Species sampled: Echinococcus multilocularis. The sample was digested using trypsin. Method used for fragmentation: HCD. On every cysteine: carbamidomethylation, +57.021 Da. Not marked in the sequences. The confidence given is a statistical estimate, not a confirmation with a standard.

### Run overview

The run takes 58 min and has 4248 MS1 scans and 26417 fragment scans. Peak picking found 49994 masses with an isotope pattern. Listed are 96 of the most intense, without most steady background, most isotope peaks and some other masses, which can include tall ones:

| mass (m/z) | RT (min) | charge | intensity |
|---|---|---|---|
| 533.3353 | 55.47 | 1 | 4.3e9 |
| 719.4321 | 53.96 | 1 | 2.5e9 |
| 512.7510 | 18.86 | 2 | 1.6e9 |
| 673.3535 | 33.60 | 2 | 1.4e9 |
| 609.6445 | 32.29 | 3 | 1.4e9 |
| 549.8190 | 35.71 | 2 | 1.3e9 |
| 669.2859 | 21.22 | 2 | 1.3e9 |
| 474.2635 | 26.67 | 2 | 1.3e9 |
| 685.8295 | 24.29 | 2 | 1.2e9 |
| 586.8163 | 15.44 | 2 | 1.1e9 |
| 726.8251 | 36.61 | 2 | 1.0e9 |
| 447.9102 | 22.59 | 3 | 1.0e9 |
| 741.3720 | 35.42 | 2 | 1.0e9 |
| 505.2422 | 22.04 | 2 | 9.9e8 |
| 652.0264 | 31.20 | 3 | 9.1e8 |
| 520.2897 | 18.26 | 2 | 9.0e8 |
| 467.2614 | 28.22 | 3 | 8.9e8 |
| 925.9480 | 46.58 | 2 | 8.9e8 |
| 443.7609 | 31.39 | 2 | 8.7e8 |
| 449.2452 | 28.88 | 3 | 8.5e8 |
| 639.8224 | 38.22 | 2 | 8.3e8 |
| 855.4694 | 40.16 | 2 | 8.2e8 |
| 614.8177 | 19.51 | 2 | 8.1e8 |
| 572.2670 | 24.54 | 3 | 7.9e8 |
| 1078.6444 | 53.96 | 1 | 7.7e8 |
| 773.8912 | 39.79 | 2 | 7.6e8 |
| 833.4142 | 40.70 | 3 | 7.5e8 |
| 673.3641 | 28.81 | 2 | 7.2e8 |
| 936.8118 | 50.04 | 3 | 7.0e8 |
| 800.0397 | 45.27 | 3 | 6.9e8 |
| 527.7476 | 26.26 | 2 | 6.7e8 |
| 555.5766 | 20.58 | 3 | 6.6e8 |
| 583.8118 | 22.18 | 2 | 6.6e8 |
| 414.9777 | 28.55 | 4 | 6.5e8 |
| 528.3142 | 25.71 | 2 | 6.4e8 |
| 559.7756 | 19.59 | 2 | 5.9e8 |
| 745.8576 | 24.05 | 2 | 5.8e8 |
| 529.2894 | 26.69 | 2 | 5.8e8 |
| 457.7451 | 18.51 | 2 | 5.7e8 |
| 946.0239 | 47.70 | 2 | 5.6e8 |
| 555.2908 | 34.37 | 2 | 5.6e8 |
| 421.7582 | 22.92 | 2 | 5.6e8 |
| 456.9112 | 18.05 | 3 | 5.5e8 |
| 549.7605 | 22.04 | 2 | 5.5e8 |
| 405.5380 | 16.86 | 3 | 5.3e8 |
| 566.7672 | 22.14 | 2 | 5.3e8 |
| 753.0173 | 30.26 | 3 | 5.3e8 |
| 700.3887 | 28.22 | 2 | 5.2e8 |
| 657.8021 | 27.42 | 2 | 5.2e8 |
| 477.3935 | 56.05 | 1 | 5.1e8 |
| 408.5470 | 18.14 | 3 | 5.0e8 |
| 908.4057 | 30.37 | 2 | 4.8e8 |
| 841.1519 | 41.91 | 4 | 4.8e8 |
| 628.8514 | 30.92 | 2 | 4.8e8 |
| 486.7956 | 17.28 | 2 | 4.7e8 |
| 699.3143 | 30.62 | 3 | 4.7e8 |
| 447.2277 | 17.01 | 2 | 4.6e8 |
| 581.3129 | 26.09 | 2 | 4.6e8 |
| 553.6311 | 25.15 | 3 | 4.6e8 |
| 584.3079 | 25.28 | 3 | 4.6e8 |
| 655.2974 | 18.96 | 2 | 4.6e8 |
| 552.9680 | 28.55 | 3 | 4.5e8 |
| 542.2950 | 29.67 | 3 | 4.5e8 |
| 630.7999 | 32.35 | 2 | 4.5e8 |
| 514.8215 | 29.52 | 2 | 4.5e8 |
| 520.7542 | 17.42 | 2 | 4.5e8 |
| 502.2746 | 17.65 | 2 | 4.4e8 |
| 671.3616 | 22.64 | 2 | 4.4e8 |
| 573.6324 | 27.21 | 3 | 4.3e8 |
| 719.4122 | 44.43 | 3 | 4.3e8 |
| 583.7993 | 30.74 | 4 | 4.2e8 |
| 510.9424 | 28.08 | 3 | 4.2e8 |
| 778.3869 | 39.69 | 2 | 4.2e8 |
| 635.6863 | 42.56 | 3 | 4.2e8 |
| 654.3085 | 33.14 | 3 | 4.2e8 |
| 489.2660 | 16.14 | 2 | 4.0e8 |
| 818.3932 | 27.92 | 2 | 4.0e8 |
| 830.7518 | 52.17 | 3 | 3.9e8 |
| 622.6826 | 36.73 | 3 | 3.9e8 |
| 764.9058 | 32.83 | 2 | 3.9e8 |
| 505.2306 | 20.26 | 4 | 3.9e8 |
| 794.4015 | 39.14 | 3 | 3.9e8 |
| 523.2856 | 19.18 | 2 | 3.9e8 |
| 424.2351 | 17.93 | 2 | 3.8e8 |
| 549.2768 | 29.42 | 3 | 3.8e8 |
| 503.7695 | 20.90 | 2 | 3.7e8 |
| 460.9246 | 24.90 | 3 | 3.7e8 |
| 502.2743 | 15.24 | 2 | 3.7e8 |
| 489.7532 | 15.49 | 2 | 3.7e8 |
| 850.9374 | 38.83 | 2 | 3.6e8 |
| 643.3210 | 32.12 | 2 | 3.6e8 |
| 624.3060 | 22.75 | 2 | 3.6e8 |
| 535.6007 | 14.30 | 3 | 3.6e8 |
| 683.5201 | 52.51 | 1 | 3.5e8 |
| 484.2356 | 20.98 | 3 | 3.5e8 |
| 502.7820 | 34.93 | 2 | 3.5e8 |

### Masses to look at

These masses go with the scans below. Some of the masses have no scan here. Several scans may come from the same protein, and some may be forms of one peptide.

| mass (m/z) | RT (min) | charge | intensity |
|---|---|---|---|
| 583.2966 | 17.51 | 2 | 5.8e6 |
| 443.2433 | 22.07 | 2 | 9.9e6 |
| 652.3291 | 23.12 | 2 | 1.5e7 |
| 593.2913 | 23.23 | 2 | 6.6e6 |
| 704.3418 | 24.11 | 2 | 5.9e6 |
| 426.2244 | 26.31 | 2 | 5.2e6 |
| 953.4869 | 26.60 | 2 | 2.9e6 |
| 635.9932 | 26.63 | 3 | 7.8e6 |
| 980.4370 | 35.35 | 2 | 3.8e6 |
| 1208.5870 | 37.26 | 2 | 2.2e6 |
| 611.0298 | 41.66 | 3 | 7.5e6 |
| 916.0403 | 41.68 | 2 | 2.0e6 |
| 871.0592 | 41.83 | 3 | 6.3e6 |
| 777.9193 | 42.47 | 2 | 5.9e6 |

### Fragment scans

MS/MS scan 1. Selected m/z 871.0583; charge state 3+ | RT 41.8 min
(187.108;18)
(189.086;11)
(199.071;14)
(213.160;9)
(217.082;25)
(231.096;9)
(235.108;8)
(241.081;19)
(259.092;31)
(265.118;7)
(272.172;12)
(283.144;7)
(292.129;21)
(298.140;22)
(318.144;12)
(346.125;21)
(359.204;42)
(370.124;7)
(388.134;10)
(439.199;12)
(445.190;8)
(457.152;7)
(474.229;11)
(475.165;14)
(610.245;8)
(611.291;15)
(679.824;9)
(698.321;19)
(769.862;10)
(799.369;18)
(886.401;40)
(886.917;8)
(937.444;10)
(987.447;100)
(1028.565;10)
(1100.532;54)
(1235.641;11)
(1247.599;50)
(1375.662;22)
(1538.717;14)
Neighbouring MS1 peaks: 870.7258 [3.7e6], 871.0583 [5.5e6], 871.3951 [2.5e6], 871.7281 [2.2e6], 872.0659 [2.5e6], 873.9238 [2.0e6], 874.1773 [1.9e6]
Shortlist: {"VSEEEYTSFYQFITSTSHDSPR with an M+1 precursor": "high, 99%"}
Source protein: Heat shock protein 75 kDa mitochondrial (EmuJ_000866600, A0A068Y8E6)
Ion assignments:
(187.108;18) = b2
(189.086;11) = int(TS)
(199.071;14) = int(SE-H2O)
(213.160;9) = ?
(217.082;25) = int(SE)
(231.096;9) = int(EE-CO)
(235.108;8) = int(SF)
(241.081;19) = int(EE-H2O)
(259.092;31) = int(EE)
(265.118;7) = int(YT)
(272.172;12) = y2
(283.144;7) = ?
(292.129;21) = int(YQ)
(298.140;22) = b3-H2O
(318.144;12) = ?
(346.125;21) = int(SEE)
(359.204;42) = y3
(370.124;7) = int(EEE-H2O)
(388.134;10) = int(EEE)
(439.199;12) = int(FYQ)
(445.190;8) = b4
(457.152;7) = ?
(474.229;11) = y4
(475.165;14) = int(SEEE)
(610.245;8) = ?
(611.291;15) = y5
(679.824;9) = y12-NH3++
(698.321;19) = y6
(769.862;10) = y13++
(799.369;18) = y7
(886.401;40) = y8
(886.917;8) = y15++
(937.444;10) = y16++
(987.447;100) = y9
(1028.565;10) = ?
(1100.532;54) = y10
(1235.641;11) = ?
(1247.599;50) = y11
(1375.662;22) = y12
(1538.717;14) = y13

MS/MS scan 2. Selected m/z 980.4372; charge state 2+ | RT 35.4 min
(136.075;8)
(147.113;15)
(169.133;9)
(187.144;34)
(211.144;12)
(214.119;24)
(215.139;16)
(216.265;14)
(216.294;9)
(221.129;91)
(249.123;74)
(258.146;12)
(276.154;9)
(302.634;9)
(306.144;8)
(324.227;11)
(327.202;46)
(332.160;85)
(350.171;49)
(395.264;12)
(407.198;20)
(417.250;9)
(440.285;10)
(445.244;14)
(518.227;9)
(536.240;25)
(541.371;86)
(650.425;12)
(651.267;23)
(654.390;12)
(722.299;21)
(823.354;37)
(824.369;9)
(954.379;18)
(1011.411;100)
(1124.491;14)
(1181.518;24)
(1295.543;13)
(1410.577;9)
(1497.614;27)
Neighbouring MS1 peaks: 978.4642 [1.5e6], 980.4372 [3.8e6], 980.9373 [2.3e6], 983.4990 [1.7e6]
Shortlist: {"TFTISDNGIGMTADEMEK": "high, 99%"}
Source protein: Heat shock protein 75 kDa mitochondrial (EmuJ_000866600, A0A068Y8E6)
Ion assignments:
(136.075;8) = ?
(147.113;15) = y1
(169.133;9) = ?
(187.144;34) = int(TI-CO)
(211.144;12) = ?
(214.119;24) = ?
(215.139;16) = int(TI)
(216.265;14) = ?
(216.294;9) = ?
(221.129;91) = a2
(249.123;74) = b2
(258.146;12) = y2-H2O
(276.154;9) = y2
(302.634;9) = ?
(306.144;8) = ?
(324.227;11) = ?
(327.202;46) = ?
(332.160;85) = b3-H2O
(350.171;49) = b3
(395.264;12) = ?
(407.198;20) = y3
(417.250;9) = ?
(440.285;10) = ?
(445.244;14) = b4-H2O
(518.227;9) = y4-H2O
(536.240;25) = y4
(541.371;86) = ?
(650.425;12) = ?
(651.267;23) = y5
(654.390;12) = ?
(722.299;21) = y6
(823.354;37) = y7
(824.369;9) = ?
(954.379;18) = y8
(1011.411;100) = y9
(1124.491;14) = y10
(1181.518;24) = y11
(1295.543;13) = y12
(1410.577;9) = y13
(1497.614;27) = y14

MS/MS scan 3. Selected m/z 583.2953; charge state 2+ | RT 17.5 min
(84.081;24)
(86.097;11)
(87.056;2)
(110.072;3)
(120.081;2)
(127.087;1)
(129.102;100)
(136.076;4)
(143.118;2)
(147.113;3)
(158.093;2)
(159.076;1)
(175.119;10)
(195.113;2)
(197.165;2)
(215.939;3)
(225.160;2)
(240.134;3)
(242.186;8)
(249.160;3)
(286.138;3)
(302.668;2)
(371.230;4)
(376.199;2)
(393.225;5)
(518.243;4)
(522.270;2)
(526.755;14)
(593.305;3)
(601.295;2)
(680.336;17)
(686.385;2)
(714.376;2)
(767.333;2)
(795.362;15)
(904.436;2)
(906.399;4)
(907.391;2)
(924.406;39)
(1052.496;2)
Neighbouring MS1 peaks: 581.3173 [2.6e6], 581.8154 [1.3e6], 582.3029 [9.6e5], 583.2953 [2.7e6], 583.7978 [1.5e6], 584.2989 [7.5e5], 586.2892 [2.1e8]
Shortlist: {"LKEDSAEFAR": "high, 99%"}
Source protein: Heat shock protein 75 kDa mitochondrial (EmuJ_000866600, A0A068Y8E6)
Ion assignments:
(84.081;24) = Imm-K-NH3
(86.097;11) = Imm-L/I
(87.056;2) = ?
(110.072;3) = ?
(120.081;2) = Imm-F
(127.087;1) = ?
(129.102;100) = ?
(136.076;4) = ?
(143.118;2) = ?
(147.113;3) = ?
(158.093;2) = y1-NH3
(159.076;1) = int(SA)
(175.119;10) = y1
(195.113;2) = ?
(197.165;2) = ?
(215.939;3) = ?
(225.160;2) = b2-NH3
(240.134;3) = ?
(242.186;8) = b2
(249.160;3) = ?
(286.138;3) = ?
(302.668;2) = ?
(371.230;4) = b3
(376.199;2) = y3-NH3
(393.225;5) = y3
(518.243;4) = y9-NH3++
(522.270;2) = y4
(526.755;14) = y9++
(593.305;3) = y5
(601.295;2) = ?
(680.336;17) = y6
(686.385;2) = ?
(714.376;2) = ?
(767.333;2) = ?
(795.362;15) = y7
(904.436;2) = ?
(906.399;4) = y8-H2O
(907.391;2) = ?
(924.406;39) = y8
(1052.496;2) = y9

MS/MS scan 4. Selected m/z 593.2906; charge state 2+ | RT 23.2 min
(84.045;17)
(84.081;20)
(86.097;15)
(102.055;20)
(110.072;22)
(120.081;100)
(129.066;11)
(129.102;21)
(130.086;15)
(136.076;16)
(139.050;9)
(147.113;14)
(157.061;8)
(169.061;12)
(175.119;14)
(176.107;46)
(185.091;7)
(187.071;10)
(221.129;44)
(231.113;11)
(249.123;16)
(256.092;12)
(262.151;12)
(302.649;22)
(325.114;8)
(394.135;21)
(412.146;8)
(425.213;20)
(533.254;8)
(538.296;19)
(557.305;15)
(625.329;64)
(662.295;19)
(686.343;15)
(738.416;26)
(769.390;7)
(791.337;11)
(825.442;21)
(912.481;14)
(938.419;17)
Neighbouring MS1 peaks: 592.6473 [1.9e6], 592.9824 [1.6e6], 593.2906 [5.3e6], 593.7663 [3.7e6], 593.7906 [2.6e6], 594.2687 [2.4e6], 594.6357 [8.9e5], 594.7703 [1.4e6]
Shortlist: {"EGSSSLSLYSR": "high, 99%"}
Source protein: Heat shock protein 75 kDa mitochondrial (EmuJ_000866600, A0A068Y8E6)
Ion assignments:
(84.045;17) = Imm-E-H2O
(84.081;20) = ?
(86.097;15) = Imm-L/I
(102.055;20) = a1
(110.072;22) = ?
(120.081;100) = ?
(129.066;11) = ?
(129.102;21) = ?
(130.086;15) = ?
(136.076;16) = Imm-Y
(139.050;9) = ?
(147.113;14) = ?
(157.061;8) = ?
(169.061;12) = b2-H2O
(175.119;14) = y1
(176.107;46) = ?
(185.091;7) = ?
(187.071;10) = b2
(221.129;44) = ?
(231.113;11) = ?
(249.123;16) = ?
(256.092;12) = b3-H2O
(262.151;12) = y2
(302.649;22) = ?
(325.114;8) = ?
(394.135;21) = ?
(412.146;8) = ?
(425.213;20) = y3
(533.254;8) = ?
(538.296;19) = y4
(557.305;15) = ?
(625.329;64) = y5
(662.295;19) = ?
(686.343;15) = ?
(738.416;26) = y6
(769.390;7) = ?
(791.337;11) = ?
(825.442;21) = y7
(912.481;14) = y8
(938.419;17) = ?

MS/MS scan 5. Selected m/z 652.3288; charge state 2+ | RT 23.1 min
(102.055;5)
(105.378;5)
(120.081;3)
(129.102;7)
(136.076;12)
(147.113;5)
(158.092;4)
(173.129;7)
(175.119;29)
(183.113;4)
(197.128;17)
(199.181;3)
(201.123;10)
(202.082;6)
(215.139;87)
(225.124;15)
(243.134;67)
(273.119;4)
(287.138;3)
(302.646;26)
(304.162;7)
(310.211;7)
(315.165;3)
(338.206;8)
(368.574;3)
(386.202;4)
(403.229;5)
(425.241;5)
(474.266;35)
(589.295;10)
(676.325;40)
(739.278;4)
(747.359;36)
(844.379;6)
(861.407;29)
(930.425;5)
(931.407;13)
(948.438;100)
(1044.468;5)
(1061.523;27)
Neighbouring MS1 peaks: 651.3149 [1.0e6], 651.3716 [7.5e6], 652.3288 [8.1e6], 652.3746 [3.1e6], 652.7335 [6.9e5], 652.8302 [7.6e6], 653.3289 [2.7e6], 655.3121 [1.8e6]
Shortlist: {"ELISNASDAVER": "high, 99%"}
Source protein: Heat shock protein 75 kDa mitochondrial (EmuJ_000866600, A0A068Y8E6)
Ion assignments:
(102.055;5) = a1
(105.378;5) = ?
(120.081;3) = ?
(129.102;7) = ?
(136.076;12) = ?
(147.113;5) = ?
(158.092;4) = y1-NH3
(173.129;7) = int(IS-CO)
(175.119;29) = y1
(183.113;4) = int(IS-H2O)
(197.128;17) = ?
(199.181;3) = ?
(201.123;10) = int(IS)
(202.082;6) = int(SN)
(215.139;87) = a2
(225.124;15) = b2-H2O
(243.134;67) = b2
(273.119;4) = int(SNA)
(287.138;3) = y2-NH3
(302.646;26) = ?
(304.162;7) = y2
(310.211;7) = ?
(315.165;3) = int(ISN)
(338.206;8) = b3-H2O
(368.574;3) = ?
(386.202;4) = y3-NH3
(403.229;5) = y3
(425.241;5) = b4-H2O
(474.266;35) = y4
(589.295;10) = y5
(676.325;40) = y6
(739.278;4) = ?
(747.359;36) = y7
(844.379;6) = y8-NH3
(861.407;29) = y8
(930.425;5) = y9-H2O
(931.407;13) = y9-NH3
(948.438;100) = y9
(1044.468;5) = ?
(1061.523;27) = y10

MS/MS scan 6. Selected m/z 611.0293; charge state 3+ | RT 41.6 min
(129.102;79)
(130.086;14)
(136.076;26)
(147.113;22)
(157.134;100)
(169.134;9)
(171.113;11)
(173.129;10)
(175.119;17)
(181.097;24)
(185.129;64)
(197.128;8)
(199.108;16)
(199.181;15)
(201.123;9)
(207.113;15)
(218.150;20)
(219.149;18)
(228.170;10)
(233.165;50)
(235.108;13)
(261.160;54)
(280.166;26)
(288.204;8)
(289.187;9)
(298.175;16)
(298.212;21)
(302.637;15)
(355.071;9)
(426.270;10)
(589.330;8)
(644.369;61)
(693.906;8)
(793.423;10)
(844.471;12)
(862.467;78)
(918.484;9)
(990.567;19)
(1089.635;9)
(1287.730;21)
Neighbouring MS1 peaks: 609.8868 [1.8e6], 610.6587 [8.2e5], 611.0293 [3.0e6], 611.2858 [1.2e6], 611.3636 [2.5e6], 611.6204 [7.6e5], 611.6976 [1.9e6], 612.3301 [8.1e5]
Shortlist: {"ALLFVPTVKPSIFEAAK": "high, 99%"}
Source protein: Heat shock protein 75 kDa mitochondrial (EmuJ_000866600, A0A068Y8E6)
Ion assignments:
(129.102;79) = y1-H2O
(130.086;14) = y1-NH3
(136.076;26) = ?
(147.113;22) = y1
(157.134;100) = a2
(169.134;9) = int(VP-CO)
(171.113;11) = int(PT-CO)
(173.129;10) = ?
(175.119;17) = ?
(181.097;24) = int(PT-H2O)
(185.129;64) = b2
(197.128;8) = int(VP)
(199.108;16) = int(PT)
(199.181;15) = ?
(201.123;9) = y2-NH3
(207.113;15) = ?
(218.150;20) = y2
(219.149;18) = ?
(228.170;10) = int(VK)
(233.165;50) = int(LF-CO)
(235.108;13) = ?
(261.160;54) = int(LF)
(280.166;26) = int(VPT-H2O)
(288.204;8) = ?
(289.187;9) = y3
(298.175;16) = int(VPT)
(298.212;21) = b3
(302.637;15) = ?
(355.071;9) = ?
(426.270;10) = int(PTVK)
(589.330;8) = ?
(644.369;61) = y12++
(693.906;8) = y13++
(793.423;10) = ?
(844.471;12) = ?
(862.467;78) = y8
(918.484;9) = ?
(990.567;19) = y9
(1089.635;9) = y10
(1287.730;21) = y12

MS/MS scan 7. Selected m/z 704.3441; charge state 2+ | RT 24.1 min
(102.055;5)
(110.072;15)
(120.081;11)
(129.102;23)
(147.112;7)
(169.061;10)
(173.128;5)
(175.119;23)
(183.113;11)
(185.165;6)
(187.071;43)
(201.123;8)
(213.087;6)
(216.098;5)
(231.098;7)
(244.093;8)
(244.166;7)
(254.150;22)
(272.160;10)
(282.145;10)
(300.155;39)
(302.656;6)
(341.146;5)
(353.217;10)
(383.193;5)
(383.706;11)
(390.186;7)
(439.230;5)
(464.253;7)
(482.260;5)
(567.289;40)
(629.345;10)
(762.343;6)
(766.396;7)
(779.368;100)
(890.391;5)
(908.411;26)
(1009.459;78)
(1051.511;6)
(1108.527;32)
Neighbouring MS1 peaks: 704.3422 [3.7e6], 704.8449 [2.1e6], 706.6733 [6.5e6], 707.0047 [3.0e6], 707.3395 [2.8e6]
Shortlist: {"EGIVTEPDQYTR": "high, 99%"}
Source protein: Heat shock protein 75 kDa mitochondrial (EmuJ_000866600, A0A068Y8E6)
Ion assignments:
(102.055;5) = a1
(110.072;15) = ?
(120.081;11) = ?
(129.102;23) = ?
(147.112;7) = ?
(169.061;10) = b2-H2O
(173.128;5) = int(VT-CO)
(175.119;23) = y1
(183.113;11) = int(VT-H2O)
(185.165;6) = ?
(187.071;43) = b2
(201.123;8) = int(VT)
(213.087;6) = int(PD)
(216.098;5) = int(DQ-CO)
(231.098;7) = int(TE)
(244.093;8) = int(DQ)
(244.166;7) = ?
(254.150;22) = ?
(272.160;10) = a3
(282.145;10) = b3-H2O
(300.155;39) = b3
(302.656;6) = ?
(341.146;5) = int(PDQ)
(353.217;10) = ?
(383.193;5) = ?
(383.706;11) = ?
(390.186;7) = y6++
(439.230;5) = y3
(464.253;7) = ?
(482.260;5) = b5-H2O
(567.289;40) = y4
(629.345;10) = ?
(762.343;6) = y6-NH3
(766.396;7) = ?
(779.368;100) = y6
(890.391;5) = ?
(908.411;26) = y7
(1009.459;78) = y8
(1051.511;6) = ?
(1108.527;32) = y9

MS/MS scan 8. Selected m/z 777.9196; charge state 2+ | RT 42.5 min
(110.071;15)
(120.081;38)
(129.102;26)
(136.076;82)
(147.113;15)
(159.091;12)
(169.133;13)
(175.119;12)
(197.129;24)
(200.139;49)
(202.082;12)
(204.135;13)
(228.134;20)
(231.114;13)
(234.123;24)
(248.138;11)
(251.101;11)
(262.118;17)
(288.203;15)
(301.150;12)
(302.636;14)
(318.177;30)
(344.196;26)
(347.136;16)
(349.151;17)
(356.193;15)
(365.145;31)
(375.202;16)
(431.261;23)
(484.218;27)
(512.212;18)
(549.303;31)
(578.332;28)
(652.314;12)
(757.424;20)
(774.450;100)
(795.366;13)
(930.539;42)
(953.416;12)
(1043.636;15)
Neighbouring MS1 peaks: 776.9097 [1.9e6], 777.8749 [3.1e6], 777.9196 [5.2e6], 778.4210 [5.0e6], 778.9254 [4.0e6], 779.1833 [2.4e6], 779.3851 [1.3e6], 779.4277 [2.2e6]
Shortlist: {"YSNFIGVPVFLNGK": "high, 99%"}
Source protein: Heat shock protein 75 kDa mitochondrial (EmuJ_000866600, A0A068Y8E6)
Ion assignments:
(110.071;15) = ?
(120.081;38) = Imm-F
(129.102;26) = y1-H2O
(136.076;82) = Imm-Y
(147.113;15) = y1
(159.091;12) = ?
(169.133;13) = int(VP-CO)
(175.119;12) = ?
(197.129;24) = int(VP)
(200.139;49) = int(LN-CO)
(202.082;12) = int(SN)
(204.135;13) = y2
(228.134;20) = int(LN)
(231.114;13) = ?
(234.123;24) = int(NF-CO)
(248.138;11) = ?
(251.101;11) = b2
(262.118;17) = int(NF)
(288.203;15) = ?
(301.150;12) = y3-NH3
(302.636;14) = ?
(318.177;30) = y3
(344.196;26) = int(PVF)
(347.136;16) = b3-H2O
(349.151;17) = int(SNF)
(356.193;15) = ?
(365.145;31) = b3
(375.202;16) = int(NFI)
(431.261;23) = y4
(484.218;27) = a4
(512.212;18) = b4
(549.303;31) = ?
(578.332;28) = y5
(652.314;12) = ?
(757.424;20) = y7-NH3
(774.450;100) = y7
(795.366;13) = ?
(930.539;42) = y9
(953.416;12) = ?
(1043.636;15) = y10

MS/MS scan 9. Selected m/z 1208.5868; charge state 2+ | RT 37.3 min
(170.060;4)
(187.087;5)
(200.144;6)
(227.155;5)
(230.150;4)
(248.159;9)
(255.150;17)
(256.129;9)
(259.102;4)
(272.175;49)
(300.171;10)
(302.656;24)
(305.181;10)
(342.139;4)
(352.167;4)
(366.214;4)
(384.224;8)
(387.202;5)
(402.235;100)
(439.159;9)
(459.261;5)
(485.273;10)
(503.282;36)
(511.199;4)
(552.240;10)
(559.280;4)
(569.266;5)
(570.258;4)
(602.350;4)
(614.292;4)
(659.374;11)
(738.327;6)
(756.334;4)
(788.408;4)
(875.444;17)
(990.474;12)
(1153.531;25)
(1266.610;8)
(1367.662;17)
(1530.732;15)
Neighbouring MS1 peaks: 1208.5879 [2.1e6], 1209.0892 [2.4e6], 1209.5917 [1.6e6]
Shortlist: {"WISNGTGGIYTIYDSEGVTPGTK": "high, 99%"}
Source protein: Heat shock protein 75 kDa mitochondrial (EmuJ_000866600, A0A068Y8E6)
Ion assignments:
(170.060;4) = ?
(187.087;5) = ?
(200.144;6) = ?
(227.155;5) = ?
(230.150;4) = y2-H2O
(248.159;9) = y2
(255.150;17) = ?
(256.129;9) = int(TPG)
(259.102;4) = int(SNG)
(272.175;49) = a2
(300.171;10) = b2
(302.656;24) = ?
(305.181;10) = y3
(342.139;4) = ?
(352.167;4) = ?
(366.214;4) = ?
(384.224;8) = y4-H2O
(387.202;5) = b3
(402.235;100) = y4
(439.159;9) = ?
(459.261;5) = ?
(485.273;10) = y5-H2O
(503.282;36) = y5
(511.199;4) = ?
(552.240;10) = ?
(559.280;4) = ?
(569.266;5) = ?
(570.258;4) = ?
(602.350;4) = y6
(614.292;4) = ?
(659.374;11) = y7
(738.327;6) = ?
(756.334;4) = b8-NH3
(788.408;4) = y8
(875.444;17) = y9
(990.474;12) = y10
(1153.531;25) = y11
(1266.610;8) = y12
(1367.662;17) = y13
(1530.732;15) = y14

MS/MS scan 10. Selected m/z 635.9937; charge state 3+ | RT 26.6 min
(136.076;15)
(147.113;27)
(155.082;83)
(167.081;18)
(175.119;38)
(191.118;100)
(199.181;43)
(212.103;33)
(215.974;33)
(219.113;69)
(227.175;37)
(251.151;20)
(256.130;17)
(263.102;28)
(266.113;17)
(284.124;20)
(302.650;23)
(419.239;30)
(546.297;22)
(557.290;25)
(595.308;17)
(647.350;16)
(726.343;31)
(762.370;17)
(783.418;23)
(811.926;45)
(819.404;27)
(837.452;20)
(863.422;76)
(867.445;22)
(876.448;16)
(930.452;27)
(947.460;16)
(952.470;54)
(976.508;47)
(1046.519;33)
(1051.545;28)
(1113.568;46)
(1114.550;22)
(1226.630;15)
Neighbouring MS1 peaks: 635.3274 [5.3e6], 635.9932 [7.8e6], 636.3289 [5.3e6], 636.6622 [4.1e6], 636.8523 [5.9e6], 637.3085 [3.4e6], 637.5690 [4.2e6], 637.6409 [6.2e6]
Shortlist: {"GPEGPLEIHITTDENKR": "high, 99%"}
Source protein: Heat shock protein 75 kDa mitochondrial (EmuJ_000866600, A0A068Y8E6)
Ion assignments:
(136.076;15) = ?
(147.113;27) = ?
(155.082;83) = b2
(167.081;18) = ?
(175.119;38) = y1
(191.118;100) = ?
(199.181;43) = ?
(212.103;33) = ?
(215.974;33) = ?
(219.113;69) = ?
(227.175;37) = ?
(251.151;20) = int(IH)
(256.130;17) = a3
(263.102;28) = ?
(266.113;17) = b3-H2O
(284.124;20) = b3
(302.650;23) = ?
(419.239;30) = ?
(546.297;22) = y4
(557.290;25) = y9++
(595.308;17) = ?
(647.350;16) = ?
(726.343;31) = ?
(762.370;17) = y6
(783.418;23) = y13++
(811.926;45) = y14++
(819.404;27) = ?
(837.452;20) = ?
(863.422;76) = y7
(867.445;22) = y15-H2O++
(876.448;16) = y15++
(930.452;27) = ?
(947.460;16) = ?
(952.470;54) = ?
(976.508;47) = y8
(1046.519;33) = ?
(1051.545;28) = ?
(1113.568;46) = y9
(1114.550;22) = ?
(1226.630;15) = y10

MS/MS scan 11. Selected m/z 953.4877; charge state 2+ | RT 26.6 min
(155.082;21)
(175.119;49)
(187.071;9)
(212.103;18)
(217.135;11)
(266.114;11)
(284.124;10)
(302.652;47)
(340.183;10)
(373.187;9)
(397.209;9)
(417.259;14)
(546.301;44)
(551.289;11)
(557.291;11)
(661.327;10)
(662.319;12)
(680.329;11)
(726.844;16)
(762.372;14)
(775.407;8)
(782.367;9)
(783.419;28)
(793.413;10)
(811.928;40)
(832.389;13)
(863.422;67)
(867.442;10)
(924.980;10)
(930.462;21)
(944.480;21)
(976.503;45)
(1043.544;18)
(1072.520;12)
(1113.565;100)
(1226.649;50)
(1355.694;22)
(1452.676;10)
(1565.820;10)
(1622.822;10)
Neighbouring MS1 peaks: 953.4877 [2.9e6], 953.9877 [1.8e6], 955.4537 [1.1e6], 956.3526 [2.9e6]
Same neutral mass as scan 10, in a different charge state and at about the same time. The peaks in common include scan 10's y6, y7, y8, y9, y9++, y10, y13++ and y14++.
Shortlist: {"GPEGPLEIHITTDENKR": "high, 99%"}
Source protein: Heat shock protein 75 kDa mitochondrial (EmuJ_000866600, A0A068Y8E6)
Ion assignments:
(155.082;21) = b2
(175.119;49) = y1
(187.071;9) = int(EG)
(212.103;18) = ?
(217.135;11) = ?
(266.114;11) = b3-H2O
(284.124;10) = b3
(302.652;47) = ?
(340.183;10) = ?
(373.187;9) = ?
(397.209;9) = int(EGPL)
(417.259;14) = y3
(546.301;44) = y4
(551.289;11) = b6
(557.291;11) = y9++
(661.327;10) = y5
(662.319;12) = b7-H2O
(680.329;11) = b7
(726.844;16) = ?
(762.372;14) = y6
(775.407;8) = b8-H2O
(782.367;9) = ?
(783.419;28) = y13++
(793.413;10) = b8
(811.928;40) = y14++
(832.389;13) = ?
(863.422;67) = y7
(867.442;10) = y15-H2O++
(924.980;10) = y16++
(930.462;21) = b9
(944.480;21) = precursor-H2O++
(976.503;45) = y8
(1043.544;18) = b10
(1072.520;12) = ?
(1113.565;100) = y9
(1226.649;50) = y10
(1355.694;22) = y11
(1452.676;10) = ?
(1565.820;10) = y13
(1622.822;10) = y14

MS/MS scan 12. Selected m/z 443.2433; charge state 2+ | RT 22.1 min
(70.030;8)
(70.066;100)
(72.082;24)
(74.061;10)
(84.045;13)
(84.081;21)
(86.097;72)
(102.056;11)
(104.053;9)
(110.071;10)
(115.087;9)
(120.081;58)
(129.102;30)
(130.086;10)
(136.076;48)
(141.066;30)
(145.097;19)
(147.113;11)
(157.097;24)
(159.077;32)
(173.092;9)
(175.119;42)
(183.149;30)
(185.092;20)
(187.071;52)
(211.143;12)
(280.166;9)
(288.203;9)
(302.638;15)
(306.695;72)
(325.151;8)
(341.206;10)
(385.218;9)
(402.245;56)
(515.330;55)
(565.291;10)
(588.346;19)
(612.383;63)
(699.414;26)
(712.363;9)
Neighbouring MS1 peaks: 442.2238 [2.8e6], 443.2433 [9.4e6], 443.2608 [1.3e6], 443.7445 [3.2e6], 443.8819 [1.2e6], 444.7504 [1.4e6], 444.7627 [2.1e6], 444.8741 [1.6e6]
Shortlist: {"ADSPINLR": "high, 99%"}
Source protein: Heat shock protein 75 kDa mitochondrial (EmuJ_000866600, A0A068Y8E6)
Ion assignments:
(70.030;8) = ?
(70.066;100) = Imm-P
(72.082;24) = ?
(74.061;10) = ?
(84.045;13) = ?
(84.081;21) = ?
(86.097;72) = Imm-L/I
(102.056;11) = ?
(104.053;9) = ?
(110.071;10) = ?
(115.087;9) = ?
(120.081;58) = ?
(129.102;30) = ?
(130.086;10) = ?
(136.076;48) = ?
(141.066;30) = ?
(145.097;19) = ?
(147.113;11) = ?
(157.097;24) = int(SP-CO)
(159.077;32) = a2
(173.092;9) = ?
(175.119;42) = y1
(183.149;30) = int(PI-CO)
(185.092;20) = int(SP)
(187.071;52) = b2
(211.143;12) = int(PI)
(280.166;9) = ?
(288.203;9) = y2
(302.638;15) = ?
(306.695;72) = y5++
(325.151;8) = ?
(341.206;10) = y6-H2O++
(385.218;9) = y3-NH3
(402.245;56) = y3
(515.330;55) = y4
(565.291;10) = ?
(588.346;19) = ?
(612.383;63) = y5
(699.414;26) = y6
(712.363;9) = ?

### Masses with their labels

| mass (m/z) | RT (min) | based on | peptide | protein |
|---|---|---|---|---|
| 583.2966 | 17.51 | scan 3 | LKEDSAEFAR | Heat shock protein 75 kDa mitochondrial (A0A068Y8E6) |
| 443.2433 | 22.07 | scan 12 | ADSPINLR | Heat shock protein 75 kDa mitochondrial (A0A068Y8E6) |
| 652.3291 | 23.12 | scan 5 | ELISNASDAVER | Heat shock protein 75 kDa mitochondrial (A0A068Y8E6) |
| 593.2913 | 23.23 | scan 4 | EGSSSLSLYSR | Heat shock protein 75 kDa mitochondrial (A0A068Y8E6) |
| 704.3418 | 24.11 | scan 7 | EGIVTEPDQYTR | Heat shock protein 75 kDa mitochondrial (A0A068Y8E6) |
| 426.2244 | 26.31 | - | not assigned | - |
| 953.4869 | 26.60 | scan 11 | GPEGPLEIHITTDENKR | Heat shock protein 75 kDa mitochondrial (A0A068Y8E6) |
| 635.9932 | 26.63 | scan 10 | GPEGPLEIHITTDENKR | Heat shock protein 75 kDa mitochondrial (A0A068Y8E6) |
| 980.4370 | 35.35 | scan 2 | TFTISDNGIGMTADEMEK | Heat shock protein 75 kDa mitochondrial (A0A068Y8E6) |
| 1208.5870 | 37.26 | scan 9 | WISNGTGGIYTIYDSEGVTPGTK | Heat shock protein 75 kDa mitochondrial (A0A068Y8E6) |
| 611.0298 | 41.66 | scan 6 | ALLFVPTVKPSIFEAAK | Heat shock protein 75 kDa mitochondrial (A0A068Y8E6) |
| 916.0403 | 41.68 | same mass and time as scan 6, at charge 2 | ALLFVPTVKPSIFEAAK | Heat shock protein 75 kDa mitochondrial (A0A068Y8E6) |
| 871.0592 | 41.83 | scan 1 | VSEEEYTSFYQFITSTSHDSPR with an M+1 precursor | Heat shock protein 75 kDa mitochondrial (A0A068Y8E6) |
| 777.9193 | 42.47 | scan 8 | YSNFIGVPVFLNGK | Heat shock protein 75 kDa mitochondrial (A0A068Y8E6) |

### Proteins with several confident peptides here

- Scans 1, 2, 3, 4, 5, 6, 7, 8, 9, 10, 11 and 12: 11 peptides of Heat shock protein 75 kDa mitochondrial (EmuJ_000866600, A0A068Y8E6). These scans cover residues 89-100, 112-146, 212-234, 239-248, 259-272, 288-309, 316-351 and 433-444 of its 698 residues.